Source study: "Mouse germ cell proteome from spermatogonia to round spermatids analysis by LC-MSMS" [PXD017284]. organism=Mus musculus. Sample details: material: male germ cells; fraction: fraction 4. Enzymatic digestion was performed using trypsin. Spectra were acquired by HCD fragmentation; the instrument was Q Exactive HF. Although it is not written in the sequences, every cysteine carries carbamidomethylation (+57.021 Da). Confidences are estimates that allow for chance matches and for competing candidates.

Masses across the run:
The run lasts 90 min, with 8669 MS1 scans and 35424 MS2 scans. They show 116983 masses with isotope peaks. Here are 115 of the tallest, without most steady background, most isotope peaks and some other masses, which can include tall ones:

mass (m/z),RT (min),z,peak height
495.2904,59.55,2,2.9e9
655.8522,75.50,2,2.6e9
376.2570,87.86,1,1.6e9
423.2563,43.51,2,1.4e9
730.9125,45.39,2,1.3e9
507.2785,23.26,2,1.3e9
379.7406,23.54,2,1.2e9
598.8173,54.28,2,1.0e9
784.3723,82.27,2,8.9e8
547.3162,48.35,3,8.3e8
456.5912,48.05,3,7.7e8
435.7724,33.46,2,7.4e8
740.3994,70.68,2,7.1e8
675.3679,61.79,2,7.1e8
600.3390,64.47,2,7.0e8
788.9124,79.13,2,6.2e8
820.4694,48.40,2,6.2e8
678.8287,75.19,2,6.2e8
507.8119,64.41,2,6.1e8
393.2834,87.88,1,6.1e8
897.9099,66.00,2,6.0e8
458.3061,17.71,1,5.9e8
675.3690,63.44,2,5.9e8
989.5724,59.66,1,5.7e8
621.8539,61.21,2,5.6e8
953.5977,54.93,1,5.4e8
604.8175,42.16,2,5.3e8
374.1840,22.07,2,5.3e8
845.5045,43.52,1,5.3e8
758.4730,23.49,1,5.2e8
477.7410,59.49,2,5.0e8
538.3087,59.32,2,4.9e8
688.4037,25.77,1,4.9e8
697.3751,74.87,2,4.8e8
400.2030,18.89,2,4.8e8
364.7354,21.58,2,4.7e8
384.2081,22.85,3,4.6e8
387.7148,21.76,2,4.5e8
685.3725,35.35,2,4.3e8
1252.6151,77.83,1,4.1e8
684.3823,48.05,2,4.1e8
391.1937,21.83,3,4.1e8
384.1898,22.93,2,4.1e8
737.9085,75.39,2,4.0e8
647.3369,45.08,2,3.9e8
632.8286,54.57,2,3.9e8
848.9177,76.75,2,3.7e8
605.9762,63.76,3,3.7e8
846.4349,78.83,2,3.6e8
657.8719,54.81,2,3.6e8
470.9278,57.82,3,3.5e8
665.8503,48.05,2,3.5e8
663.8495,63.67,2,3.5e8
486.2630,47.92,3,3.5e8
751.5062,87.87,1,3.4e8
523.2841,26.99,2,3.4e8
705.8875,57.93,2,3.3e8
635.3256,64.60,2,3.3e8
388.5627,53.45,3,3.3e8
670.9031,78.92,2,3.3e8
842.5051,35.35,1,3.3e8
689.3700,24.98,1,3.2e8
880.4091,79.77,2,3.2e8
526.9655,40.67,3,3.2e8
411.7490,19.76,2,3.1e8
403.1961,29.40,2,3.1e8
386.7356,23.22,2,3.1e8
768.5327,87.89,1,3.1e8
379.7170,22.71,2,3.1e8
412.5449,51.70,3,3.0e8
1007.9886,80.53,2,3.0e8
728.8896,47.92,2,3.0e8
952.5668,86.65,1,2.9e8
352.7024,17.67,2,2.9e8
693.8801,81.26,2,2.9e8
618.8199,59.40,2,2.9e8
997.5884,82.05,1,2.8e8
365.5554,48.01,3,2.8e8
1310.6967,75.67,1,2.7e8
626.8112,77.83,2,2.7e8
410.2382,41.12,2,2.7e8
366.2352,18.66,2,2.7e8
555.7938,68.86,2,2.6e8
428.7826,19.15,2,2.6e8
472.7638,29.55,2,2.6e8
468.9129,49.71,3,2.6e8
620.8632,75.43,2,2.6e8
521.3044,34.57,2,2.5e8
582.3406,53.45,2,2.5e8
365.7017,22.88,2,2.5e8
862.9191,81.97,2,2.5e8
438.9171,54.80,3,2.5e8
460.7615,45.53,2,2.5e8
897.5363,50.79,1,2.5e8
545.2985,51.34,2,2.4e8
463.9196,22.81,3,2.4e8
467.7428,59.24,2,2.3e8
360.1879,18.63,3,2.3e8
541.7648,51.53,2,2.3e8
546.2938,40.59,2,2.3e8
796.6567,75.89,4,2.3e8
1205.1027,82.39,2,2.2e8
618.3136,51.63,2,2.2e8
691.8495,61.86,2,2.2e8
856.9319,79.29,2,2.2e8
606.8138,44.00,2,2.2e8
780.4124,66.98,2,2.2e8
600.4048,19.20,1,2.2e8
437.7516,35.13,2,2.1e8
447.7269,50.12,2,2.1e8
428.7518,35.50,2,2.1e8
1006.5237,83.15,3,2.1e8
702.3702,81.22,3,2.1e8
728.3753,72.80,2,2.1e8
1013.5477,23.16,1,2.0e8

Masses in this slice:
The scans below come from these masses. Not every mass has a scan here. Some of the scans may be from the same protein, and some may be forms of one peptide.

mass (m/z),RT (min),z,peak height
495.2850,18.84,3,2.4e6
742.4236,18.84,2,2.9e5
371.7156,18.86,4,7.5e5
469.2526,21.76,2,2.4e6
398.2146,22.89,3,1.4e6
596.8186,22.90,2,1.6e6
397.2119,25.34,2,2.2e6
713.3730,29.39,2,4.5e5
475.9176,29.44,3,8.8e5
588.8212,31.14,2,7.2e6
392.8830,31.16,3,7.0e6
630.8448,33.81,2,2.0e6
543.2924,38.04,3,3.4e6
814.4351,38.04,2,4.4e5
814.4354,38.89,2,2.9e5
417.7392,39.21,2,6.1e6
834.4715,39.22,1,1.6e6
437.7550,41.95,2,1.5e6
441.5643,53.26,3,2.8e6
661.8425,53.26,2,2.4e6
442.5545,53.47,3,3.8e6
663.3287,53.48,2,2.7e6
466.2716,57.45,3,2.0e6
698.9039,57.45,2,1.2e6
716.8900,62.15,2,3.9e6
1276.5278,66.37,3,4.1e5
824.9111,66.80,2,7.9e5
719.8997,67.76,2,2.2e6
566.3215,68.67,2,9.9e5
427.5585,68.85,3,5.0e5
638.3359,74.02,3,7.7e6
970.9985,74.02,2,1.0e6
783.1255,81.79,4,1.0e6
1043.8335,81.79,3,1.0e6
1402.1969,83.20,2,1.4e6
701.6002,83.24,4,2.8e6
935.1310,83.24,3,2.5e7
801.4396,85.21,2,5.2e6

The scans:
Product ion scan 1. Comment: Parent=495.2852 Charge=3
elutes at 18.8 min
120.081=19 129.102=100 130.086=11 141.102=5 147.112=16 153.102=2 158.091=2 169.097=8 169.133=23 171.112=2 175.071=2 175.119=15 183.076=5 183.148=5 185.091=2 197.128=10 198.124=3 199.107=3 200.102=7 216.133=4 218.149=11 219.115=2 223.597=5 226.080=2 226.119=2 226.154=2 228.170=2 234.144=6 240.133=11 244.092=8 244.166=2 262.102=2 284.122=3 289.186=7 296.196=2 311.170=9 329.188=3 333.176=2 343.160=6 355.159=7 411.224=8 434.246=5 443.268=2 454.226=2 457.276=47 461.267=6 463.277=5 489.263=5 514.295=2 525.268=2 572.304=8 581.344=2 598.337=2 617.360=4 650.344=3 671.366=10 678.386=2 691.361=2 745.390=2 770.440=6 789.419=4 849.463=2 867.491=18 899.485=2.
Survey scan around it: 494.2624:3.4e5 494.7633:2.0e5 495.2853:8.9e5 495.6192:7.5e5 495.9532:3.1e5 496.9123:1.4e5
Best match: KSSSVKPVVDPAAAK
Est. probability: 99%
Not ruled out: n/a
Fragment assignments:
- 129.102: y1-H2O
- 130.086: y1-NH3
- 147.112: y1
- 198.124: b2-H2O
- 199.107: b2-NH3
- 216.133: b2
- 218.149: y2
- 240.133: int PAA
- 244.092: int SSS-H2O
- 262.102: int SSS
- 284.122: int DPA
- 289.186: y3
- 296.196: int PVV
- 311.170: int PAAA
- 355.159: int DPAA
- 411.224: int PVVD
- 434.246: y9^2
- 457.276: y5
- 489.263: b5
- 514.295: b10^2
- 572.304: y6
- 598.337: b12^2
- 617.360: b6
- 671.366: y7
- 770.440: y8
- 867.491: y9

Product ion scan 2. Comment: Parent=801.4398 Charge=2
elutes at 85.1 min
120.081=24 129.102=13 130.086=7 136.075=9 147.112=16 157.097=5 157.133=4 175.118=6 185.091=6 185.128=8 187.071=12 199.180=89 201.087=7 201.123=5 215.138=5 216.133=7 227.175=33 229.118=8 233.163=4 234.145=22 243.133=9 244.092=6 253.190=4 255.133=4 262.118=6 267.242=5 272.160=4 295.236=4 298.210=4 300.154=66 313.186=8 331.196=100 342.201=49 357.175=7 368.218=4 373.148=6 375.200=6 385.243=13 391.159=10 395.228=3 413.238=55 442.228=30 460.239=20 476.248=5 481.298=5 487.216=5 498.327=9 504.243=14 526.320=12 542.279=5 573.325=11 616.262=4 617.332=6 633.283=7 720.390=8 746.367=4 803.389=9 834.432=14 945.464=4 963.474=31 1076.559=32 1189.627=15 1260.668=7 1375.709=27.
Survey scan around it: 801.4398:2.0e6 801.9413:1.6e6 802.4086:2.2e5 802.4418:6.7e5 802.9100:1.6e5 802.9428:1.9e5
Best match: LIDALIENFLEPSK
Est. probability: 99%
Not ruled out: n/a
Fragment assignments:
- 120.081: imm. F
- 129.102: y1-H2O
- 130.086: y1-NH3
- 147.112: y1
- 157.097: int PS-CO
- 157.133: int AL-CO
- 185.091: int PS
- 185.128: int AL
- 187.071: int DA
- 199.180: a2
- 201.123: int ID-CO
- 215.138: int IE-CO
- 216.133: y2-H2O
- 227.175: b2
- 229.118: int ID
- 234.145: y2
- 243.133: int IE
- 244.092: int EN
- 262.118: int NF
- 298.210: int ALI
- 300.154: int IDA
- 313.186: y3-H2O
- 331.196: y3
- 342.201: b3
- 357.175: int IEN
- 373.148: int ENF-H2O
- 375.200: int NFL
- 385.243: a4
- 391.159: int ENF
- 395.228: b4-H2O
- 413.238: b4
- 442.228: y4-H2O
- 460.239: y4
- 498.327: a5
- 504.243: int IENF
- 526.320: b5
- 573.325: y5
- 720.390: y6
- 834.432: y7
- 945.464: y8-H2O
- 963.474: y8
- 1076.559: y9
- 1260.668: y11
- 1375.709: y12

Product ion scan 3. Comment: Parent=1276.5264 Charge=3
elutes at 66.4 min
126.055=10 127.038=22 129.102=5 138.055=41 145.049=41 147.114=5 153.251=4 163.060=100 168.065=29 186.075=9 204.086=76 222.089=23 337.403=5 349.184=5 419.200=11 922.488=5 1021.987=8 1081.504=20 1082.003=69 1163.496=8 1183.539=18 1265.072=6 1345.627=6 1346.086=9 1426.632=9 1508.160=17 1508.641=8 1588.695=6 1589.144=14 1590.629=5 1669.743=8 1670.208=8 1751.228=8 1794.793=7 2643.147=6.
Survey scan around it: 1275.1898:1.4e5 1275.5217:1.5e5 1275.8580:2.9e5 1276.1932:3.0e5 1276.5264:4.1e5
Best match: none found

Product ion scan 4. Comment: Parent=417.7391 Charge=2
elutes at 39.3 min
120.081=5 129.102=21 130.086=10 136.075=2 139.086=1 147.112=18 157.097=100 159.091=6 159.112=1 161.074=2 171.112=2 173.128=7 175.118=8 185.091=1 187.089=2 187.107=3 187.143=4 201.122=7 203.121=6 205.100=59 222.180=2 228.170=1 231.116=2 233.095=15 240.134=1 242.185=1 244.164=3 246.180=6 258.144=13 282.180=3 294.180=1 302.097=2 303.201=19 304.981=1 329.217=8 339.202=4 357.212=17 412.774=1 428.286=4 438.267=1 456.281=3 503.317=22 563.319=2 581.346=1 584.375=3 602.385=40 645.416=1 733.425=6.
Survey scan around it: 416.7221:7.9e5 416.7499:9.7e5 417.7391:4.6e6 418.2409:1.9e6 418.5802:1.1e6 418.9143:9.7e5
Best match: TMVSLGVK
Est. probability: 99%
Not ruled out: n/a
Fragment assignments:
- 129.102: y1-H2O
- 130.086: y1-NH3
- 147.112: y1
- 157.097: int GV
- 159.112: int VS-CO
- 171.112: int LG
- 173.128: int SL-CO
- 187.107: int VS
- 201.122: int SL
- 203.121: int MV-CO
- 205.100: a2
- 228.170: y2-H2O
- 231.116: int MV
- 233.095: b2
- 240.134: int SLG-H2O
- 246.180: y2
- 258.144: int SLG
- 303.201: y3
- 357.212: int VSLG
- 503.317: y5
- 584.375: y6-H2O
- 602.385: y6
- 733.425: y7

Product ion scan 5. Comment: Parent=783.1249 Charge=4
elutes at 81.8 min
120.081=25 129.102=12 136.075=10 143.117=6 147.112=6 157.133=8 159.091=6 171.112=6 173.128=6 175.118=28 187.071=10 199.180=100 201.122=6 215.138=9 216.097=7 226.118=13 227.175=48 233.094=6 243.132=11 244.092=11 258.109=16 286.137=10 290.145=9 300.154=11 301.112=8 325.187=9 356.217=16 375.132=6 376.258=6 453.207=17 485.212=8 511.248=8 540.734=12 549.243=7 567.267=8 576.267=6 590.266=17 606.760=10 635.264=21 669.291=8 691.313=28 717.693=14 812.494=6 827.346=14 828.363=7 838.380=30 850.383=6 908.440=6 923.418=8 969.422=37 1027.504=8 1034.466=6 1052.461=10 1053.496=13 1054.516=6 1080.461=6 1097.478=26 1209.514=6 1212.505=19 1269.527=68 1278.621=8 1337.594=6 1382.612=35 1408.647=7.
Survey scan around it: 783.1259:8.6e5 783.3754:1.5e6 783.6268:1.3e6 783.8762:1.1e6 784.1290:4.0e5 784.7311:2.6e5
Best match: LLEMNLMHAPQVADAILGN[+0.9840]QMFTHYDR
Est. probability: 99%
Not ruled out: n/a
Fragment assignments:
- 120.081: imm. F
- 136.075: imm. Y
- 143.117: int VA-CO
- 171.112: int VA
- 175.118: y1
- 187.071: int AD
- 199.180: a2
- 215.138: int LE-CO
- 216.097: int N[+0.9840]Q-CO
- 226.118: int PQ
- 227.175: b2
- 243.132: int LE
- 244.092: int N[+0.9840]Q
- 258.109: int ADA
- 286.137: int VAD
- 290.145: y2
- 300.154: int DAI
- 301.112: int GN[+0.9840]Q
- 325.187: int PQV
- 356.217: b3
- 375.132: int EMN
- 453.207: y3
- 485.212: y7^2
- 511.248: int PQVAD
- 540.734: y8-NH3^2
- 549.243: y8^2
- 590.266: y4
- 606.760: y9^2
- 635.264: y10^2
- 691.313: y5
- 838.380: y6
- 969.422: y7
- 1080.461: y8-NH3
- 1097.478: y8
- 1212.505: y9
- 1269.527: y10
- 1278.621: b11
- 1382.612: y11

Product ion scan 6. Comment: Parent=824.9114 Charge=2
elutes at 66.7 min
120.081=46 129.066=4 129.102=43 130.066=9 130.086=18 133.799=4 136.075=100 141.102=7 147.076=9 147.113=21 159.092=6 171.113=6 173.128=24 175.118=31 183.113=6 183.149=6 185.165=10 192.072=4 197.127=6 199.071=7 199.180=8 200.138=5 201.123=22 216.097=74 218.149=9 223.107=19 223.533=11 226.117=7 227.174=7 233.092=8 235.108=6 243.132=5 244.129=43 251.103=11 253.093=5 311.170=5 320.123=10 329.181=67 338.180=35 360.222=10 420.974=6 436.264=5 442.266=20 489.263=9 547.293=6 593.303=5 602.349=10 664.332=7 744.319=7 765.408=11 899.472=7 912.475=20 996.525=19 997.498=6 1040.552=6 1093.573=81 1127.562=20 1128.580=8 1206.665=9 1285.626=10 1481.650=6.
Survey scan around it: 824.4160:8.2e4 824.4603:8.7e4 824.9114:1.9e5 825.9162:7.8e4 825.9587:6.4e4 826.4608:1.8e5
Best match: LSYSASQFYLEAAAK
Est. probability: 99%
Not ruled out: n/a
Fragment assignments:
- 120.081: imm. F
- 129.102: y1-H2O
- 130.086: y1-NH3
- 136.075: imm. Y
- 147.113: y1
- 173.128: a2
- 183.113: b2-H2O
- 200.138: y2-H2O
- 201.123: b2
- 218.149: y2
- 360.222: y4
- 489.263: y5
- 602.349: y6
- 765.408: y7
- 912.475: y8
- 1127.562: y10
- 1285.626: y12

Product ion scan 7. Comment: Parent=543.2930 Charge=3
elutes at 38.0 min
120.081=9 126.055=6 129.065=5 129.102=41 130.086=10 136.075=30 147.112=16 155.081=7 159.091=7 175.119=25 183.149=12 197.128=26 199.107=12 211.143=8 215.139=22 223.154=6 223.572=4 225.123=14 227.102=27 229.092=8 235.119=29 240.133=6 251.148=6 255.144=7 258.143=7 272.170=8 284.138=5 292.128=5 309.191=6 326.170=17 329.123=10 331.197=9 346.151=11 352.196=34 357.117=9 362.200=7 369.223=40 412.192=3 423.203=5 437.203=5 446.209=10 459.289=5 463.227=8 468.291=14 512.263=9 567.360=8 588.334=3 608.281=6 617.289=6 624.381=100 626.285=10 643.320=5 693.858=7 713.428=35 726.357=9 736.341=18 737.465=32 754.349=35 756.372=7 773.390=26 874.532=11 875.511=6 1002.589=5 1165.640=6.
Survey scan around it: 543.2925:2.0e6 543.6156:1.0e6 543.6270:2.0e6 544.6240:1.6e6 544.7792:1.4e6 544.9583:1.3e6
Best match: HPEVYQHLGVVPPR
Est. probability: 99%
Not ruled out: n/a
Fragment assignments:
- 136.075: imm. Y
- 175.119: y1
- 197.128: int VP
- 199.107: int PE-CO
- 223.154: int HL-CO
- 227.102: int PE
- 235.119: b2
- 251.148: int HL
- 255.144: y2-NH3
- 272.170: y2
- 292.128: int YQ
- 326.170: int PEV
- 346.151: b3-H2O
- 352.196: y3-NH3
- 369.223: y3
- 437.203: b7-H2O^2
- 446.209: b7^2
- 463.227: b4
- 468.291: y4
- 567.360: y5
- 608.281: b5-H2O
- 617.289: int PEVYQ
- 624.381: y6
- 626.285: b5
- 726.357: a6
- 736.341: b6-H2O
- 737.465: y7
- 754.349: b6
- 874.532: y8
- 1002.589: y9
- 1165.640: y10

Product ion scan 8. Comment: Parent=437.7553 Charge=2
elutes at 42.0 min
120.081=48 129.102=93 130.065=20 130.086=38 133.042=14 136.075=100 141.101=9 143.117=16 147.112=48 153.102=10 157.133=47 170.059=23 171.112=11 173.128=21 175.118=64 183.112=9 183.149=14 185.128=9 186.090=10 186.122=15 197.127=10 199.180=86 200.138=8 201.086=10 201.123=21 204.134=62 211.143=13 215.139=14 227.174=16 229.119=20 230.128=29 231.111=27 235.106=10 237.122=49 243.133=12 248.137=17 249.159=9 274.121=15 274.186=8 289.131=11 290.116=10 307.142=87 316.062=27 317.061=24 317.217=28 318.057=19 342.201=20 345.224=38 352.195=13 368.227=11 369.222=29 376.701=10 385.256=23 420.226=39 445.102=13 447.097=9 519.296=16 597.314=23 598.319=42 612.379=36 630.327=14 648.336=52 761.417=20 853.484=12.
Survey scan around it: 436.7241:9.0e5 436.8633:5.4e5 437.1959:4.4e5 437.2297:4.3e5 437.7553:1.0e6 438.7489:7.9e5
Best match: IIEVLCK
Est. probability: 95%
Not ruled out: n/a
Fragment assignments:
- 129.102: y1-H2O
- 130.086: y1-NH3
- 133.042: imm. C(cam)
- 147.112: y1
- 199.180: a2
- 227.174: b2
- 289.131: y2-H2O
- 290.116: y2-NH3
- 307.142: y2
- 342.201: int IEV
- 420.226: y3
- 519.296: y4
- 630.327: y5-H2O
- 648.336: y5
- 761.417: y6

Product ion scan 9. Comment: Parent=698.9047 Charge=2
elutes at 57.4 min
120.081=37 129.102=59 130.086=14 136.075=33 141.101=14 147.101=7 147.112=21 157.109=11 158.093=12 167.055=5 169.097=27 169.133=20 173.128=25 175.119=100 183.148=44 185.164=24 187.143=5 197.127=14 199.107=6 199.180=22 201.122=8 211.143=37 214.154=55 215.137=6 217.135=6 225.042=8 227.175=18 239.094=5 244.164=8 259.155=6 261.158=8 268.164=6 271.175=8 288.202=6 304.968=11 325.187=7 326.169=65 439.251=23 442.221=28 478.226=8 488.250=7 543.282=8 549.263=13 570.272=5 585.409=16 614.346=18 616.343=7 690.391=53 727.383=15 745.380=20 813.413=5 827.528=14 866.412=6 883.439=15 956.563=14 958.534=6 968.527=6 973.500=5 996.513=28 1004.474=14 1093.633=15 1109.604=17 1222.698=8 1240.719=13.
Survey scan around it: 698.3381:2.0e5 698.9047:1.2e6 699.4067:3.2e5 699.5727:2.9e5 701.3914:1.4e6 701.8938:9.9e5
Best match: RFHELEAIILR
Est. probability: 99%
Not ruled out: n/a
Fragment assignments:
- 120.081: imm. F
- 157.109: y1-H2O
- 158.093: y1-NH3
- 175.119: y1
- 271.175: y2-NH3
- 288.202: y2
- 442.221: b7^2
- 570.272: b4
- 585.409: y5
- 690.391: precursor-NH3^2
- 827.528: y7
- 866.412: b7-NH3
- 883.439: b7
- 956.563: y8
- 968.527: a8
- 996.513: b8
- 1093.633: y9
- 1109.604: b9
- 1222.698: b10
- 1240.719: y10

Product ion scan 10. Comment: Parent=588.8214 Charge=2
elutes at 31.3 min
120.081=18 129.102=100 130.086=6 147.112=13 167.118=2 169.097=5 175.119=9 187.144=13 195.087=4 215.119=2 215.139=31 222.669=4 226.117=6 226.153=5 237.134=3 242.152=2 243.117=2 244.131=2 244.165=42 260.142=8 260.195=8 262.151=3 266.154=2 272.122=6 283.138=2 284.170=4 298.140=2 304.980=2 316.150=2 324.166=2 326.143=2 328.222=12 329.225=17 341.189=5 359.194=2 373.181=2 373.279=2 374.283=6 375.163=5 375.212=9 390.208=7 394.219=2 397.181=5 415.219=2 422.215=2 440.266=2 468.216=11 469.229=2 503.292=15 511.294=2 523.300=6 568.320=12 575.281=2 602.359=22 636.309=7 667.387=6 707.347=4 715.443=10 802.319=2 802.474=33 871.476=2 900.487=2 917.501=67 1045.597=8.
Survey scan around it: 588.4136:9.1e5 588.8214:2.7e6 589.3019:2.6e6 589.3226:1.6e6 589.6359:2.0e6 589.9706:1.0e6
Best match: MKDSLVLQSR
Est. probability: 99%
Not ruled out: n/a
Fragment assignments:
- 175.119: y1
- 243.117: b2-NH3
- 260.142: b2
- 262.151: y2
- 298.140: int DSL-H2O
- 316.150: int DSL
- 373.181: y3-NH3
- 390.208: y3
- 394.219: b7^2
- 415.219: int DSLV
- 503.292: y4
- 523.300: y9^2
- 575.281: b5
- 602.359: y5
- 715.443: y6
- 802.474: y7
- 917.501: y8
- 1045.597: y9
Another precursor seems to contribute: TSHAAPAATSGFVGAVGHK (3+, m/z 589.30): y1 147.112, y2 284.170, b3 326.143, y3 341.189, b4 397.181, b5 468.216, y5 511.294, y6 568.320, b7 636.309, y7 667.387, b8 707.347, y9 871.476

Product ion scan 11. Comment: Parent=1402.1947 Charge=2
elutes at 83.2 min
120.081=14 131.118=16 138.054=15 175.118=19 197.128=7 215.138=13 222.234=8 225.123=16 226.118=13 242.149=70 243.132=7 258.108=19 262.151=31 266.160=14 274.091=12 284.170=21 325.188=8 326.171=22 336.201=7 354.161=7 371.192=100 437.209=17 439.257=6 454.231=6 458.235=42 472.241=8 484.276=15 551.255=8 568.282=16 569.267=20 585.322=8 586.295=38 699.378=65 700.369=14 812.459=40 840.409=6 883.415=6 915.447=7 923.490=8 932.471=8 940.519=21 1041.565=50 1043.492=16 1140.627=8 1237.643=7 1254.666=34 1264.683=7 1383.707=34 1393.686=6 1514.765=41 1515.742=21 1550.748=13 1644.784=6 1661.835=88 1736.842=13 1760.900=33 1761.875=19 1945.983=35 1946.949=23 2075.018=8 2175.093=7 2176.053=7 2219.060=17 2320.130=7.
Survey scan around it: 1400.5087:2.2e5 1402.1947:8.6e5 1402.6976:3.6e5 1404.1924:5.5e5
Best match: LQELTGSEGQVFMENVTQLLQSSHK
Est. probability: 99%
Not ruled out: n/a
Fragment assignments:
- 120.081: imm. F
- 197.128: int LT-H2O
- 215.138: int LT
- 225.123: b2-NH3
- 242.149: b2
- 243.132: int EL
- 258.108: int QE
- 266.160: y2-H2O
- 284.170: y2
- 354.161: b3-NH3
- 371.192: b3
- 458.235: y4
- 472.241: int QELT
- 484.276: b4
- 568.282: y5-H2O
- 569.267: y5-NH3
- 585.322: b5
- 586.295: y5
- 699.378: y6
- 812.459: y7
- 840.409: b8-H2O
- 915.447: b9
- 923.490: y8-NH3
- 940.519: y8
- 1041.565: y9
- 1043.492: b10
- 1140.627: y10
- 1237.643: y11-NH3
- 1254.666: y11
- 1383.707: y12
- 1393.686: precursor-NH3^2
- 1514.765: y13
- 1644.784: y14-NH3
- 1661.835: y14
- 1760.900: y15
- 1945.983: y17
- 2075.018: y18
- 2219.060: y20
- 2320.130: y21

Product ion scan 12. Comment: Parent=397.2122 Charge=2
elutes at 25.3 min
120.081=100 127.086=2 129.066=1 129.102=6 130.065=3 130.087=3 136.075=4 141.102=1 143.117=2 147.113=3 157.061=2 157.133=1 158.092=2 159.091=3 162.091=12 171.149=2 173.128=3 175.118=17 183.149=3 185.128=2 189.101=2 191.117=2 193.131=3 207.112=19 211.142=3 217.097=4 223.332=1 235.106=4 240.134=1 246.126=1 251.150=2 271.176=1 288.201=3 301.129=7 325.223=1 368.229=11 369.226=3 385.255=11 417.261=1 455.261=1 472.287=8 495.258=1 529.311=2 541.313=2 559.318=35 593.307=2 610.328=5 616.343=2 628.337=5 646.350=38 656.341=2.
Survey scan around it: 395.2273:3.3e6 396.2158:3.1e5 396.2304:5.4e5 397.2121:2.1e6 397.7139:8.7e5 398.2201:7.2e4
Best match: FSSSPLR
Est. probability: 99%
Not ruled out: n/a
Fragment assignments:
- 120.081: imm. F
- 158.092: y1-NH3
- 175.118: y1
- 183.149: int PL-CO
- 207.112: a2
- 211.142: int PL
- 217.097: b2-H2O
- 235.106: b2
- 271.176: y2-NH3
- 288.201: y2
- 368.229: y3-NH3
- 385.255: y3
- 455.261: y4-NH3
- 472.287: y4
- 541.313: y5-H2O
- 559.318: y5
- 628.337: y6-H2O
- 646.350: y6

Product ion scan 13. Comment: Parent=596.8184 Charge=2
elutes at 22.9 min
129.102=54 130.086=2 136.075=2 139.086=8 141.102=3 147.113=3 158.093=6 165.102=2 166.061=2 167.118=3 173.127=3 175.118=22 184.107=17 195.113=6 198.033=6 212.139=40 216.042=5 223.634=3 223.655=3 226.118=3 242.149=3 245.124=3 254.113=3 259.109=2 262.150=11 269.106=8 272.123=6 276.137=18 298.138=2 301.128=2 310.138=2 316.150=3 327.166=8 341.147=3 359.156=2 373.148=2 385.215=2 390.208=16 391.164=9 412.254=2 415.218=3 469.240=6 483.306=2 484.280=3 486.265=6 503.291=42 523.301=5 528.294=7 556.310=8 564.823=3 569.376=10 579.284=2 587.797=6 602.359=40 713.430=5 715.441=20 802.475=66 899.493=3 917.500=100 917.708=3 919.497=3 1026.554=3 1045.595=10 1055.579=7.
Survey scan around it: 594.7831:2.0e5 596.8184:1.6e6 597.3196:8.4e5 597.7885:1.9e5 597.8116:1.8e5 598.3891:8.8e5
Compared with scan 10, the neutral mass is about 15.99 Da heavier. The peaks in common include that scan's y3, y4, y5, y6, y7, y8, y9 and y9^2. Shifted by that mass: scan 10's b2 to 276.137.
Best match: M[+15.9949]KDSLVLQSR
Est. probability: 99%
Not ruled out: n/a
Fragment assignments:
- 158.093: y1-NH3
- 175.118: y1
- 212.139: b2-CH4SO
- 242.149: int LQ
- 245.124: y2-NH3
- 259.109: b2-NH3
- 262.150: y2
- 276.137: b2
- 298.138: int DSL-H2O
- 316.150: int DSL
- 327.166: b3-CH4SO
- 373.148: b3-H2O
- 390.208: y3
- 391.164: b3
- 415.218: int DSLV
- 486.265: y4-NH3
- 503.291: y4
- 523.301: y9^2
- 564.823: precursor-CH4SO^2
- 602.359: y5
- 715.441: y6
- 802.475: y7
- 899.493: y8-H2O
- 917.500: y8
- 1045.595: y9

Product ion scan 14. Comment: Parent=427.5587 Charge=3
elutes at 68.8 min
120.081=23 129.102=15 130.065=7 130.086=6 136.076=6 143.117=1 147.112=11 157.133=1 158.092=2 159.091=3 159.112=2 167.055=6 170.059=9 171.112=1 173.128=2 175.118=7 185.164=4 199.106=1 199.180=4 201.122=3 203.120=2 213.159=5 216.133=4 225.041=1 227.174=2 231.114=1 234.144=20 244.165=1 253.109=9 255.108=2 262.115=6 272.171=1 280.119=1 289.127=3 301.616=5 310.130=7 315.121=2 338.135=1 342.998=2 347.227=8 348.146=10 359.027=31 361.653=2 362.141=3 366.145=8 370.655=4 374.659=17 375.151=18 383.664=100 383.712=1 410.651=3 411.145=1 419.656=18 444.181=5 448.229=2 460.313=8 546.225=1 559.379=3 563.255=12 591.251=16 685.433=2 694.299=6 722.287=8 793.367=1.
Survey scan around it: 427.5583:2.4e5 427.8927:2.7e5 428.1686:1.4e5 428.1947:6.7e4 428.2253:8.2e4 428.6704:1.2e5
Best match: DRDGFMVLLSK
Est. probability: 99%
Not ruled out: n/a
Fragment assignments:
- 120.081: imm. F
- 129.102: y1-H2O
- 130.086: y1-NH3
- 147.112: y1
- 216.133: y2-H2O
- 234.144: y2
- 255.108: b2-NH3
- 347.227: y3
- 361.653: b6^2
- 444.181: b4
- 460.313: y4
- 559.379: y5
- 563.255: a5
- 591.251: b5
- 694.299: a6
- 722.287: b6

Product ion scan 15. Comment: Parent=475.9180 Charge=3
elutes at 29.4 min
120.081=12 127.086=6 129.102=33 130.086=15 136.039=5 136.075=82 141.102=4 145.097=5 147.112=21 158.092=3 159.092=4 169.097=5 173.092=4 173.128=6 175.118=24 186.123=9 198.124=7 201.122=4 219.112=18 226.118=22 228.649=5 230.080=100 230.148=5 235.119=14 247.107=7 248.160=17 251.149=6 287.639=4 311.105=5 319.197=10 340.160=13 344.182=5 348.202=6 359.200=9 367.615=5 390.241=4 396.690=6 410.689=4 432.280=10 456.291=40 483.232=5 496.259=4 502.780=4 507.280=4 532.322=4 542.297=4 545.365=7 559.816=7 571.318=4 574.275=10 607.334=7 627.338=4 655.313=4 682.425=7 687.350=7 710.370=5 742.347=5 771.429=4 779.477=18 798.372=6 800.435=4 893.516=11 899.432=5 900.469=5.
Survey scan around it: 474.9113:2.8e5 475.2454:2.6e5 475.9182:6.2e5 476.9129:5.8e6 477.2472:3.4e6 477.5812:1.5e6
Best match: ATNRPDSLDPALR
Est. probability: 85%
Not ruled out: anything else, 15%
Fragment assignments:
- 145.097: a2
- 158.092: y1-NH3
- 173.092: b2
- 175.118: y1
- 228.649: y4^2
- 456.291: y4
- 571.318: y5
- 627.338: y11^2
- 655.313: b6
- 742.347: b7
- 771.429: y7

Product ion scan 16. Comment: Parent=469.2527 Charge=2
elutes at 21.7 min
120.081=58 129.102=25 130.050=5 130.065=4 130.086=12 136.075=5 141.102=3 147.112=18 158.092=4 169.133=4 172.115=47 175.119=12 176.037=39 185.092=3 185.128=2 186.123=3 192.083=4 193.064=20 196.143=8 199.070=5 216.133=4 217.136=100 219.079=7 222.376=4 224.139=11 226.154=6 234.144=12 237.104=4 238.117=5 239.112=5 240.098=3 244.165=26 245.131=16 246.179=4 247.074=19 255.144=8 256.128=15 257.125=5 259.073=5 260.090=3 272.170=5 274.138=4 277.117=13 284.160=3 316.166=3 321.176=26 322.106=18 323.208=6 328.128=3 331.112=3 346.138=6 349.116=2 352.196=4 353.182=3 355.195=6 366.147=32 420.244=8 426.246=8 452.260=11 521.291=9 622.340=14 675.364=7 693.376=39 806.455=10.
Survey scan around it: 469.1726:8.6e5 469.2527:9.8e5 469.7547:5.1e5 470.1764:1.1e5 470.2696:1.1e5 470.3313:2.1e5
Best match: MLATTVSSK
Est. probability: 99%
Not ruled out: n/a
Fragment assignments:
- 129.102: y1-H2O
- 130.086: y1-NH3
- 147.112: y1
- 216.133: y2-H2O
- 217.136: a2
- 234.144: y2
- 245.131: b2
- 256.128: int ATT-H2O
- 274.138: int ATT
- 316.166: b3
- 321.176: y3
- 420.244: y4
- 521.291: y5
- 622.340: y6
- 675.364: y7-H2O
- 693.376: y7
- 806.455: y8

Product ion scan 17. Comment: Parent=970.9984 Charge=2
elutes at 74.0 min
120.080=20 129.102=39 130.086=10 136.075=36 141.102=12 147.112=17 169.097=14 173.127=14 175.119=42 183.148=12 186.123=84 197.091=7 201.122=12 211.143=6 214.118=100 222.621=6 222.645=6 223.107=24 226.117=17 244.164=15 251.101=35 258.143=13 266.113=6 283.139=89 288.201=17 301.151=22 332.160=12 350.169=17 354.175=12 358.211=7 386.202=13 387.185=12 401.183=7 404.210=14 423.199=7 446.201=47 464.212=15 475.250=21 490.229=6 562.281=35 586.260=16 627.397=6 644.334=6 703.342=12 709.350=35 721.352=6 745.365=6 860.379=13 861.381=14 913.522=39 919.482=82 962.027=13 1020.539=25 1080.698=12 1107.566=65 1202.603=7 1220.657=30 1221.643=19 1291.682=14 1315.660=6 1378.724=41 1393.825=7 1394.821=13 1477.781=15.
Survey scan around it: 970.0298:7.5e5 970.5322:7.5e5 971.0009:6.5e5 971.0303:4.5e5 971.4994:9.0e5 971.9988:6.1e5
Best match: NVSYVSAISTPIFSAQEK
Est. probability: 99%
Not ruled out: n/a
Fragment assignments:
- 120.080: imm. F
- 129.102: y1-H2O
- 130.086: y1-NH3
- 136.075: imm. Y
- 147.112: y1
- 173.127: int IS-CO
- 183.148: int PI-CO
- 186.123: a2
- 197.091: b2-NH3
- 201.122: int IS
- 211.143: int PI
- 214.118: b2
- 223.107: int SY-CO
- 251.101: int SY
- 258.143: y2-H2O
- 283.139: b3-H2O
- 301.151: b3
- 332.160: int VSY-H2O
- 350.169: int VSY
- 358.211: int PIF
- 386.202: y3-H2O
- 387.185: y3-NH3
- 404.210: y3
- 446.201: b4-H2O
- 464.212: b4
- 475.250: y4
- 562.281: y5
- 644.334: int PIFSAQ
- 703.342: b7-H2O
- 709.350: y6
- 721.352: b7
- 919.482: y8
- 1020.539: y9
- 1107.566: y10
- 1220.657: y11
- 1291.682: y12
- 1378.724: y13
- 1477.781: y14

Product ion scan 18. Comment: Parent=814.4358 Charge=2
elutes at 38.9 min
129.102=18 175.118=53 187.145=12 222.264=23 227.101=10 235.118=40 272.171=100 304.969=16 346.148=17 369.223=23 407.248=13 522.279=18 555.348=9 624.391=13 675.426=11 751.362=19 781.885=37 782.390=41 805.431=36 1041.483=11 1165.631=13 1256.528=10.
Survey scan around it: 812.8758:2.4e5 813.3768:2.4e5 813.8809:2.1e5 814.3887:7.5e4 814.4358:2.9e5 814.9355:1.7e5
The same neutral mass as scan 7, at another charge. Shared peaks include that scan's b2, y1, y2 and y3.
Best match: HPEVYQHLGVVPPR
Est. probability: 90%
Not ruled out: n/a
Fragment assignments:
- 175.118: y1
- 227.101: int PE
- 235.118: b2
- 272.171: y2
- 346.148: b3-H2O
- 369.223: y3
- 805.431: precursor-H2O^2

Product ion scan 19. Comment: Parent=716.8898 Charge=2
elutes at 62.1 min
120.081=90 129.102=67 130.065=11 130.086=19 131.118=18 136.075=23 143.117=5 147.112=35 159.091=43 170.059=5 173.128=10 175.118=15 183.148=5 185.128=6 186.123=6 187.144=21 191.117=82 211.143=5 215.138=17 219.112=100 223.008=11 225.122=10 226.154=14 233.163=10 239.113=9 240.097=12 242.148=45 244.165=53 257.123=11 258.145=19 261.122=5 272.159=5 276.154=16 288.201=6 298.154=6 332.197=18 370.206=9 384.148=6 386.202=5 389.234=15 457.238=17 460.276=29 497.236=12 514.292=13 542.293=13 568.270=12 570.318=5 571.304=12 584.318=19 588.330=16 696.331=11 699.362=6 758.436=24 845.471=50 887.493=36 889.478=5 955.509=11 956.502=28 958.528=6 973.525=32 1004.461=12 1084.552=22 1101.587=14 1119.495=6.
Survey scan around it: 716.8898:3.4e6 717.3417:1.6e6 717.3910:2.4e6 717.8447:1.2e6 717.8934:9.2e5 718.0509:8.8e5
Best match: AFLQQSGLQALEK
Est. probability: 99%
Not ruled out: n/a
Fragment assignments:
- 120.081: imm. F
- 129.102: y1-H2O
- 130.086: y1-NH3
- 147.112: y1
- 185.128: int AL
- 191.117: a2
- 219.112: b2
- 242.148: int LQ
- 257.123: int QQ
- 258.145: y2-H2O
- 276.154: y2
- 332.197: b3
- 370.206: int LQQ
- 386.202: int QSGL
- 389.234: y3
- 457.238: int LQQS
- 460.276: y4
- 542.293: y10-H2O^2
- 570.318: y5-H2O
- 571.304: y5-NH3
- 588.330: y5
- 758.436: y7
- 845.471: y8
- 955.509: b9-H2O
- 1084.552: y10-NH3
- 1101.587: y10

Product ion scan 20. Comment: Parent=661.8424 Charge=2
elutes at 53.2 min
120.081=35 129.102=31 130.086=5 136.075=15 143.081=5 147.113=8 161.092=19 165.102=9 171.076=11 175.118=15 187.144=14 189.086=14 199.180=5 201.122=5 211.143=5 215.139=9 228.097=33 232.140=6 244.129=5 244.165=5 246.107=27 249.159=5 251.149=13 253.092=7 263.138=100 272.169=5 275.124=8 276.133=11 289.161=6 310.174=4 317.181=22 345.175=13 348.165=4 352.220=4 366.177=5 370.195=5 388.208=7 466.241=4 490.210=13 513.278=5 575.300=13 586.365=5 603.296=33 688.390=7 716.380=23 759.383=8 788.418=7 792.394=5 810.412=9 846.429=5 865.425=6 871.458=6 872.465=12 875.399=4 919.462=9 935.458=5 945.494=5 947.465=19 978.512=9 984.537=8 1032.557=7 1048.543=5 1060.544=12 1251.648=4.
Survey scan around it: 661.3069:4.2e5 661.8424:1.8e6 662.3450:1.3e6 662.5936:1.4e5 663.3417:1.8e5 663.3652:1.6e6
Best match: TSGVLSQHHLPF
Est. probability: 99%
Not ruled out: n/a
Fragment assignments:
- 120.081: imm. F
- 161.092: a2
- 171.076: b2-H2O
- 189.086: b2
- 201.122: int LS
- 211.143: int LP
- 228.097: b3-H2O
- 244.129: int SGV
- 246.107: b3
- 251.149: int HL
- 263.138: y2
- 275.124: int HH
- 317.181: a4
- 345.175: b4
- 388.208: int HHL
- 466.241: int LSQH
- 490.210: int SQHH
- 513.278: y4
- 792.394: b8-H2O
- 810.412: b8
- 865.425: y7
- 947.465: b9
- 978.512: y8
- 1032.557: a10
- 1060.544: b10

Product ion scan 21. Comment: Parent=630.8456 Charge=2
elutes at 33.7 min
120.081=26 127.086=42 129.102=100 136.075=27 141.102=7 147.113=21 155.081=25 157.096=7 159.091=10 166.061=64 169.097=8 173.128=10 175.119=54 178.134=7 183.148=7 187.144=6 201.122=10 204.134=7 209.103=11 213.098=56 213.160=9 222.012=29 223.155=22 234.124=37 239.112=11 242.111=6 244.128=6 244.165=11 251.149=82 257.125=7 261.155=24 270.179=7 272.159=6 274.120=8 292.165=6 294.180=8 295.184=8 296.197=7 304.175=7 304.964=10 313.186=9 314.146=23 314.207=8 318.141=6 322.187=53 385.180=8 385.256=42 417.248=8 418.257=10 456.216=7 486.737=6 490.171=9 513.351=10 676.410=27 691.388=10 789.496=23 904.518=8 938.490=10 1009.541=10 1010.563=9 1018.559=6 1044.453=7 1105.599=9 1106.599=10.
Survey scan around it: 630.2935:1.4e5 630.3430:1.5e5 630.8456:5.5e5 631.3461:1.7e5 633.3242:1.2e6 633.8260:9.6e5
Best match: IHALQQIAATHG with an M+1 precursor
Est. probability: 99%
Not ruled out: n/a
Fragment assignments:
- 213.098: y2
- 223.155: a2
- 244.128: int AAT
- 251.149: b2
- 304.175: b3-H2O
- 313.186: int ALQ
- 314.146: y3
- 322.187: b3
- 385.180: y4
- 456.216: y5
- 691.388: b6
- 1009.541: y10

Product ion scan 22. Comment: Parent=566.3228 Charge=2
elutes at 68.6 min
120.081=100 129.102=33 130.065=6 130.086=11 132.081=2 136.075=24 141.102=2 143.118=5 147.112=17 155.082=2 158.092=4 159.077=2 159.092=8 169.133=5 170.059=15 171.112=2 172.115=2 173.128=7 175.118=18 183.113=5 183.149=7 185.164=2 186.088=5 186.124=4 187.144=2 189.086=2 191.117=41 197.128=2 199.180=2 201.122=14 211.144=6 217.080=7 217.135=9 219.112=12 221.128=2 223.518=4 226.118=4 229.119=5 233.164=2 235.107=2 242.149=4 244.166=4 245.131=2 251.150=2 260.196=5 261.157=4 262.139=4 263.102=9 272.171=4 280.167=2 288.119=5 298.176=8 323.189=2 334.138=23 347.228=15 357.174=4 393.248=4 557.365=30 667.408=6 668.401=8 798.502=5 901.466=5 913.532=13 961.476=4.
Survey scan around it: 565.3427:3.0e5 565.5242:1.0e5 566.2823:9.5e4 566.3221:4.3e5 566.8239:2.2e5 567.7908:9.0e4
Best match: AFDLQPISLK
Est. probability: 99%
Not ruled out: n/a
Fragment assignments:
- 120.081: imm. F
- 129.102: y1-H2O
- 130.086: y1-NH3
- 147.112: y1
- 173.128: int IS-CO
- 183.113: int IS-H2O
- 183.149: int PI-CO
- 191.117: a2
- 201.122: int IS
- 211.144: int PI
- 219.112: b2
- 226.118: int QP
- 229.119: int DL
- 235.107: int FD-CO
- 242.149: int LQ
- 260.196: y2
- 263.102: int FD
- 280.167: int PIS-H2O
- 298.176: int PIS
- 334.138: b3
- 347.228: y3
- 357.174: int DLQ
- 557.365: y5
- 667.408: y6-H2O
- 668.401: y6-NH3
- 798.502: y7
- 913.532: y8

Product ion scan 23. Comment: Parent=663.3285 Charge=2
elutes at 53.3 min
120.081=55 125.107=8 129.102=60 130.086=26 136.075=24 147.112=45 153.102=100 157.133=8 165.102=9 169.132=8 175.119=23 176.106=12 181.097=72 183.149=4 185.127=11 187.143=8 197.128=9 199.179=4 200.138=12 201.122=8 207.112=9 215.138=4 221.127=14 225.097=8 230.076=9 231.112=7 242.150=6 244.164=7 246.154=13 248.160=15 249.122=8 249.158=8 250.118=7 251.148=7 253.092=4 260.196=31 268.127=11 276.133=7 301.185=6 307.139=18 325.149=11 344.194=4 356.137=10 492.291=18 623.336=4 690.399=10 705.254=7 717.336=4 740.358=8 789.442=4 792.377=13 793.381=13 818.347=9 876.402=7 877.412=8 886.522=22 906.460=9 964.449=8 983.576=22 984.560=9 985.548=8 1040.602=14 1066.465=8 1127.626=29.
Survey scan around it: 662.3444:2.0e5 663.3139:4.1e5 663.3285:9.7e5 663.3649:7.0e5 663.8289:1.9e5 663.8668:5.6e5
Best match: FTISHMYADIK
Est. probability: 99%
Not ruled out: n/a
Fragment assignments:
- 120.081: imm. F
- 129.102: y1-H2O
- 130.086: y1-NH3
- 136.075: imm. Y
- 147.112: y1
- 221.127: a2
- 231.112: b2-H2O
- 249.122: b2
- 260.196: y2
- 344.194: b3-H2O
- 356.137: int SHM
- 717.336: b6
- 740.358: y6
- 877.412: y7
- 964.449: y8
- 1066.465: b9

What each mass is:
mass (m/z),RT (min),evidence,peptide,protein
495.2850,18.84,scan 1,KSSSVKPVVDPAAAK,Ciapin1
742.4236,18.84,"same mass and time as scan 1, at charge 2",KSSSVKPVVDPAAAK,Ciapin1
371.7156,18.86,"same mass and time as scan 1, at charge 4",KSSSVKPVVDPAAAK,Ciapin1
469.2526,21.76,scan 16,MLATTVSSK,Pgm2l1
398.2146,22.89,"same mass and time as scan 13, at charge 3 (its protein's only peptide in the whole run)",M[+15.9949]KDSLVLQSR,Ciao1 (rests on one peptide)
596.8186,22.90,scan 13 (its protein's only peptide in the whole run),M[+15.9949]KDSLVLQSR,Ciao1 (rests on one peptide)
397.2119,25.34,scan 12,FSSSPLR,Rb1
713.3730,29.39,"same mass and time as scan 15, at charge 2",ATNRPDSLDPALR,Nvl
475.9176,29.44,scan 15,ATNRPDSLDPALR,Nvl
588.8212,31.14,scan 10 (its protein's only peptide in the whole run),MKDSLVLQSR,Ciao1 (rests on one peptide)
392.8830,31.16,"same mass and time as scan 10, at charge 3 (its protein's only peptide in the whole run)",MKDSLVLQSR,Ciao1 (rests on one peptide)
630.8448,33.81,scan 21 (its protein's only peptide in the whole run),IHALQQIAATHG with an M+1 precursor,Tmco6 (rests on one peptide)
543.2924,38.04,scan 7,HPEVYQHLGVVPPR,Nvl
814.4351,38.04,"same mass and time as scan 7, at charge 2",HPEVYQHLGVVPPR,Nvl
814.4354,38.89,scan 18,HPEVYQHLGVVPPR,Nvl
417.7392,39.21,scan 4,TMVSLGVK,Gtf2h1
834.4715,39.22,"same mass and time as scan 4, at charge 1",TMVSLGVK,Gtf2h1
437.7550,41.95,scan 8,IIEVLCK,Rb1
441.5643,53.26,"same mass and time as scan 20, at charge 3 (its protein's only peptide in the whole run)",TSGVLSQHHLPF,Map2k7 (rests on one peptide)
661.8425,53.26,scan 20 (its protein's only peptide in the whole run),TSGVLSQHHLPF,Map2k7 (rests on one peptide)
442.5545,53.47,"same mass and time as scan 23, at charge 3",FTISHMYADIK,Gtf2h1
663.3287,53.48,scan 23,FTISHMYADIK,Gtf2h1
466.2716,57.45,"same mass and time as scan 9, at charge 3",RFHELEAIILR,Cxxc1
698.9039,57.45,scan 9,RFHELEAIILR,Cxxc1
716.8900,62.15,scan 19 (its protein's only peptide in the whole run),AFLQQSGLQALEK,Tmco6 (rests on one peptide)
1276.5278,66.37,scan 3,no label,-
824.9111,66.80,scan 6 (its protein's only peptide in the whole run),LSYSASQFYLEAAAK,Trank1 (rests on one peptide)
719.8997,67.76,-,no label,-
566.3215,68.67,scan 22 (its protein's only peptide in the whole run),AFDLQPISLK,Cep162 (rests on one peptide)
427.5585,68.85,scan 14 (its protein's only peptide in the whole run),DRDGFMVLLSK,Itgb3bp (rests on one peptide)
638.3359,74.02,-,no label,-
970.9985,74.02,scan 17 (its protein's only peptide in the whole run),NVSYVSAISTPIFSAQEK,Tasor (rests on one peptide)
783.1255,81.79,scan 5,LLEMNLMHAPQVADAILGN[+0.9840]QMFTHYDR,Cltc
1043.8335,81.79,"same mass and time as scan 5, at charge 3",LLEMNLMHAPQVADAILGN[+0.9840]QMFTHYDR,Cltc
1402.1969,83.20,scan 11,LQELTGSEGQVFMENVTQLLQSSHK,Ciapin1
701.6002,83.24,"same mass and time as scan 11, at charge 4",LQELTGSEGQVFMENVTQLLQSSHK,Ciapin1
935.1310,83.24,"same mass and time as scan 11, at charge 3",LQELTGSEGQVFMENVTQLLQSSHK,Ciapin1
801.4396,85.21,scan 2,LIDALIENFLEPSK,Pgm2l1

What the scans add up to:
- Scans 1 and 11: 2 peptides of Anamorsin (Ciapin1, Q8WTY4). These scans cover residues 32-56 and 180-194 of its 309 residues.
- Scans 2 and 16: 2 peptides of Glucose 1,6-bisphosphate synthase (Pgm2l1, Q8CAA7). These scans cover residues 383-391 and 600-613 of its 621 residues.
- Scans 4 and 23: 2 peptides of General transcription factor IIH subunit 1 (Gtf2h1, Q9DBA9). These scans cover residues 41-51 and 255-262 of its 547 residues.
- Scans 7, 15 and 18: 2 peptides of Nuclear valosin-containing protein-like (Nvl, Q9DBY8). These scans cover residues 285-298 and 408-420 of its 855 residues.
- Scans 8 and 12: 2 peptides of Retinoblastoma-associated protein (Rb1, P13405). These scans cover residues 267-273 and 785-791 of its 921 residues.
- Scans 19 and 21: 2 peptides of Transmembrane and coiled-coil domain-containing protein 6 (Tmco6, Q8BQX5). These scans cover residues 460-472 and 483-494 of its 494 residues.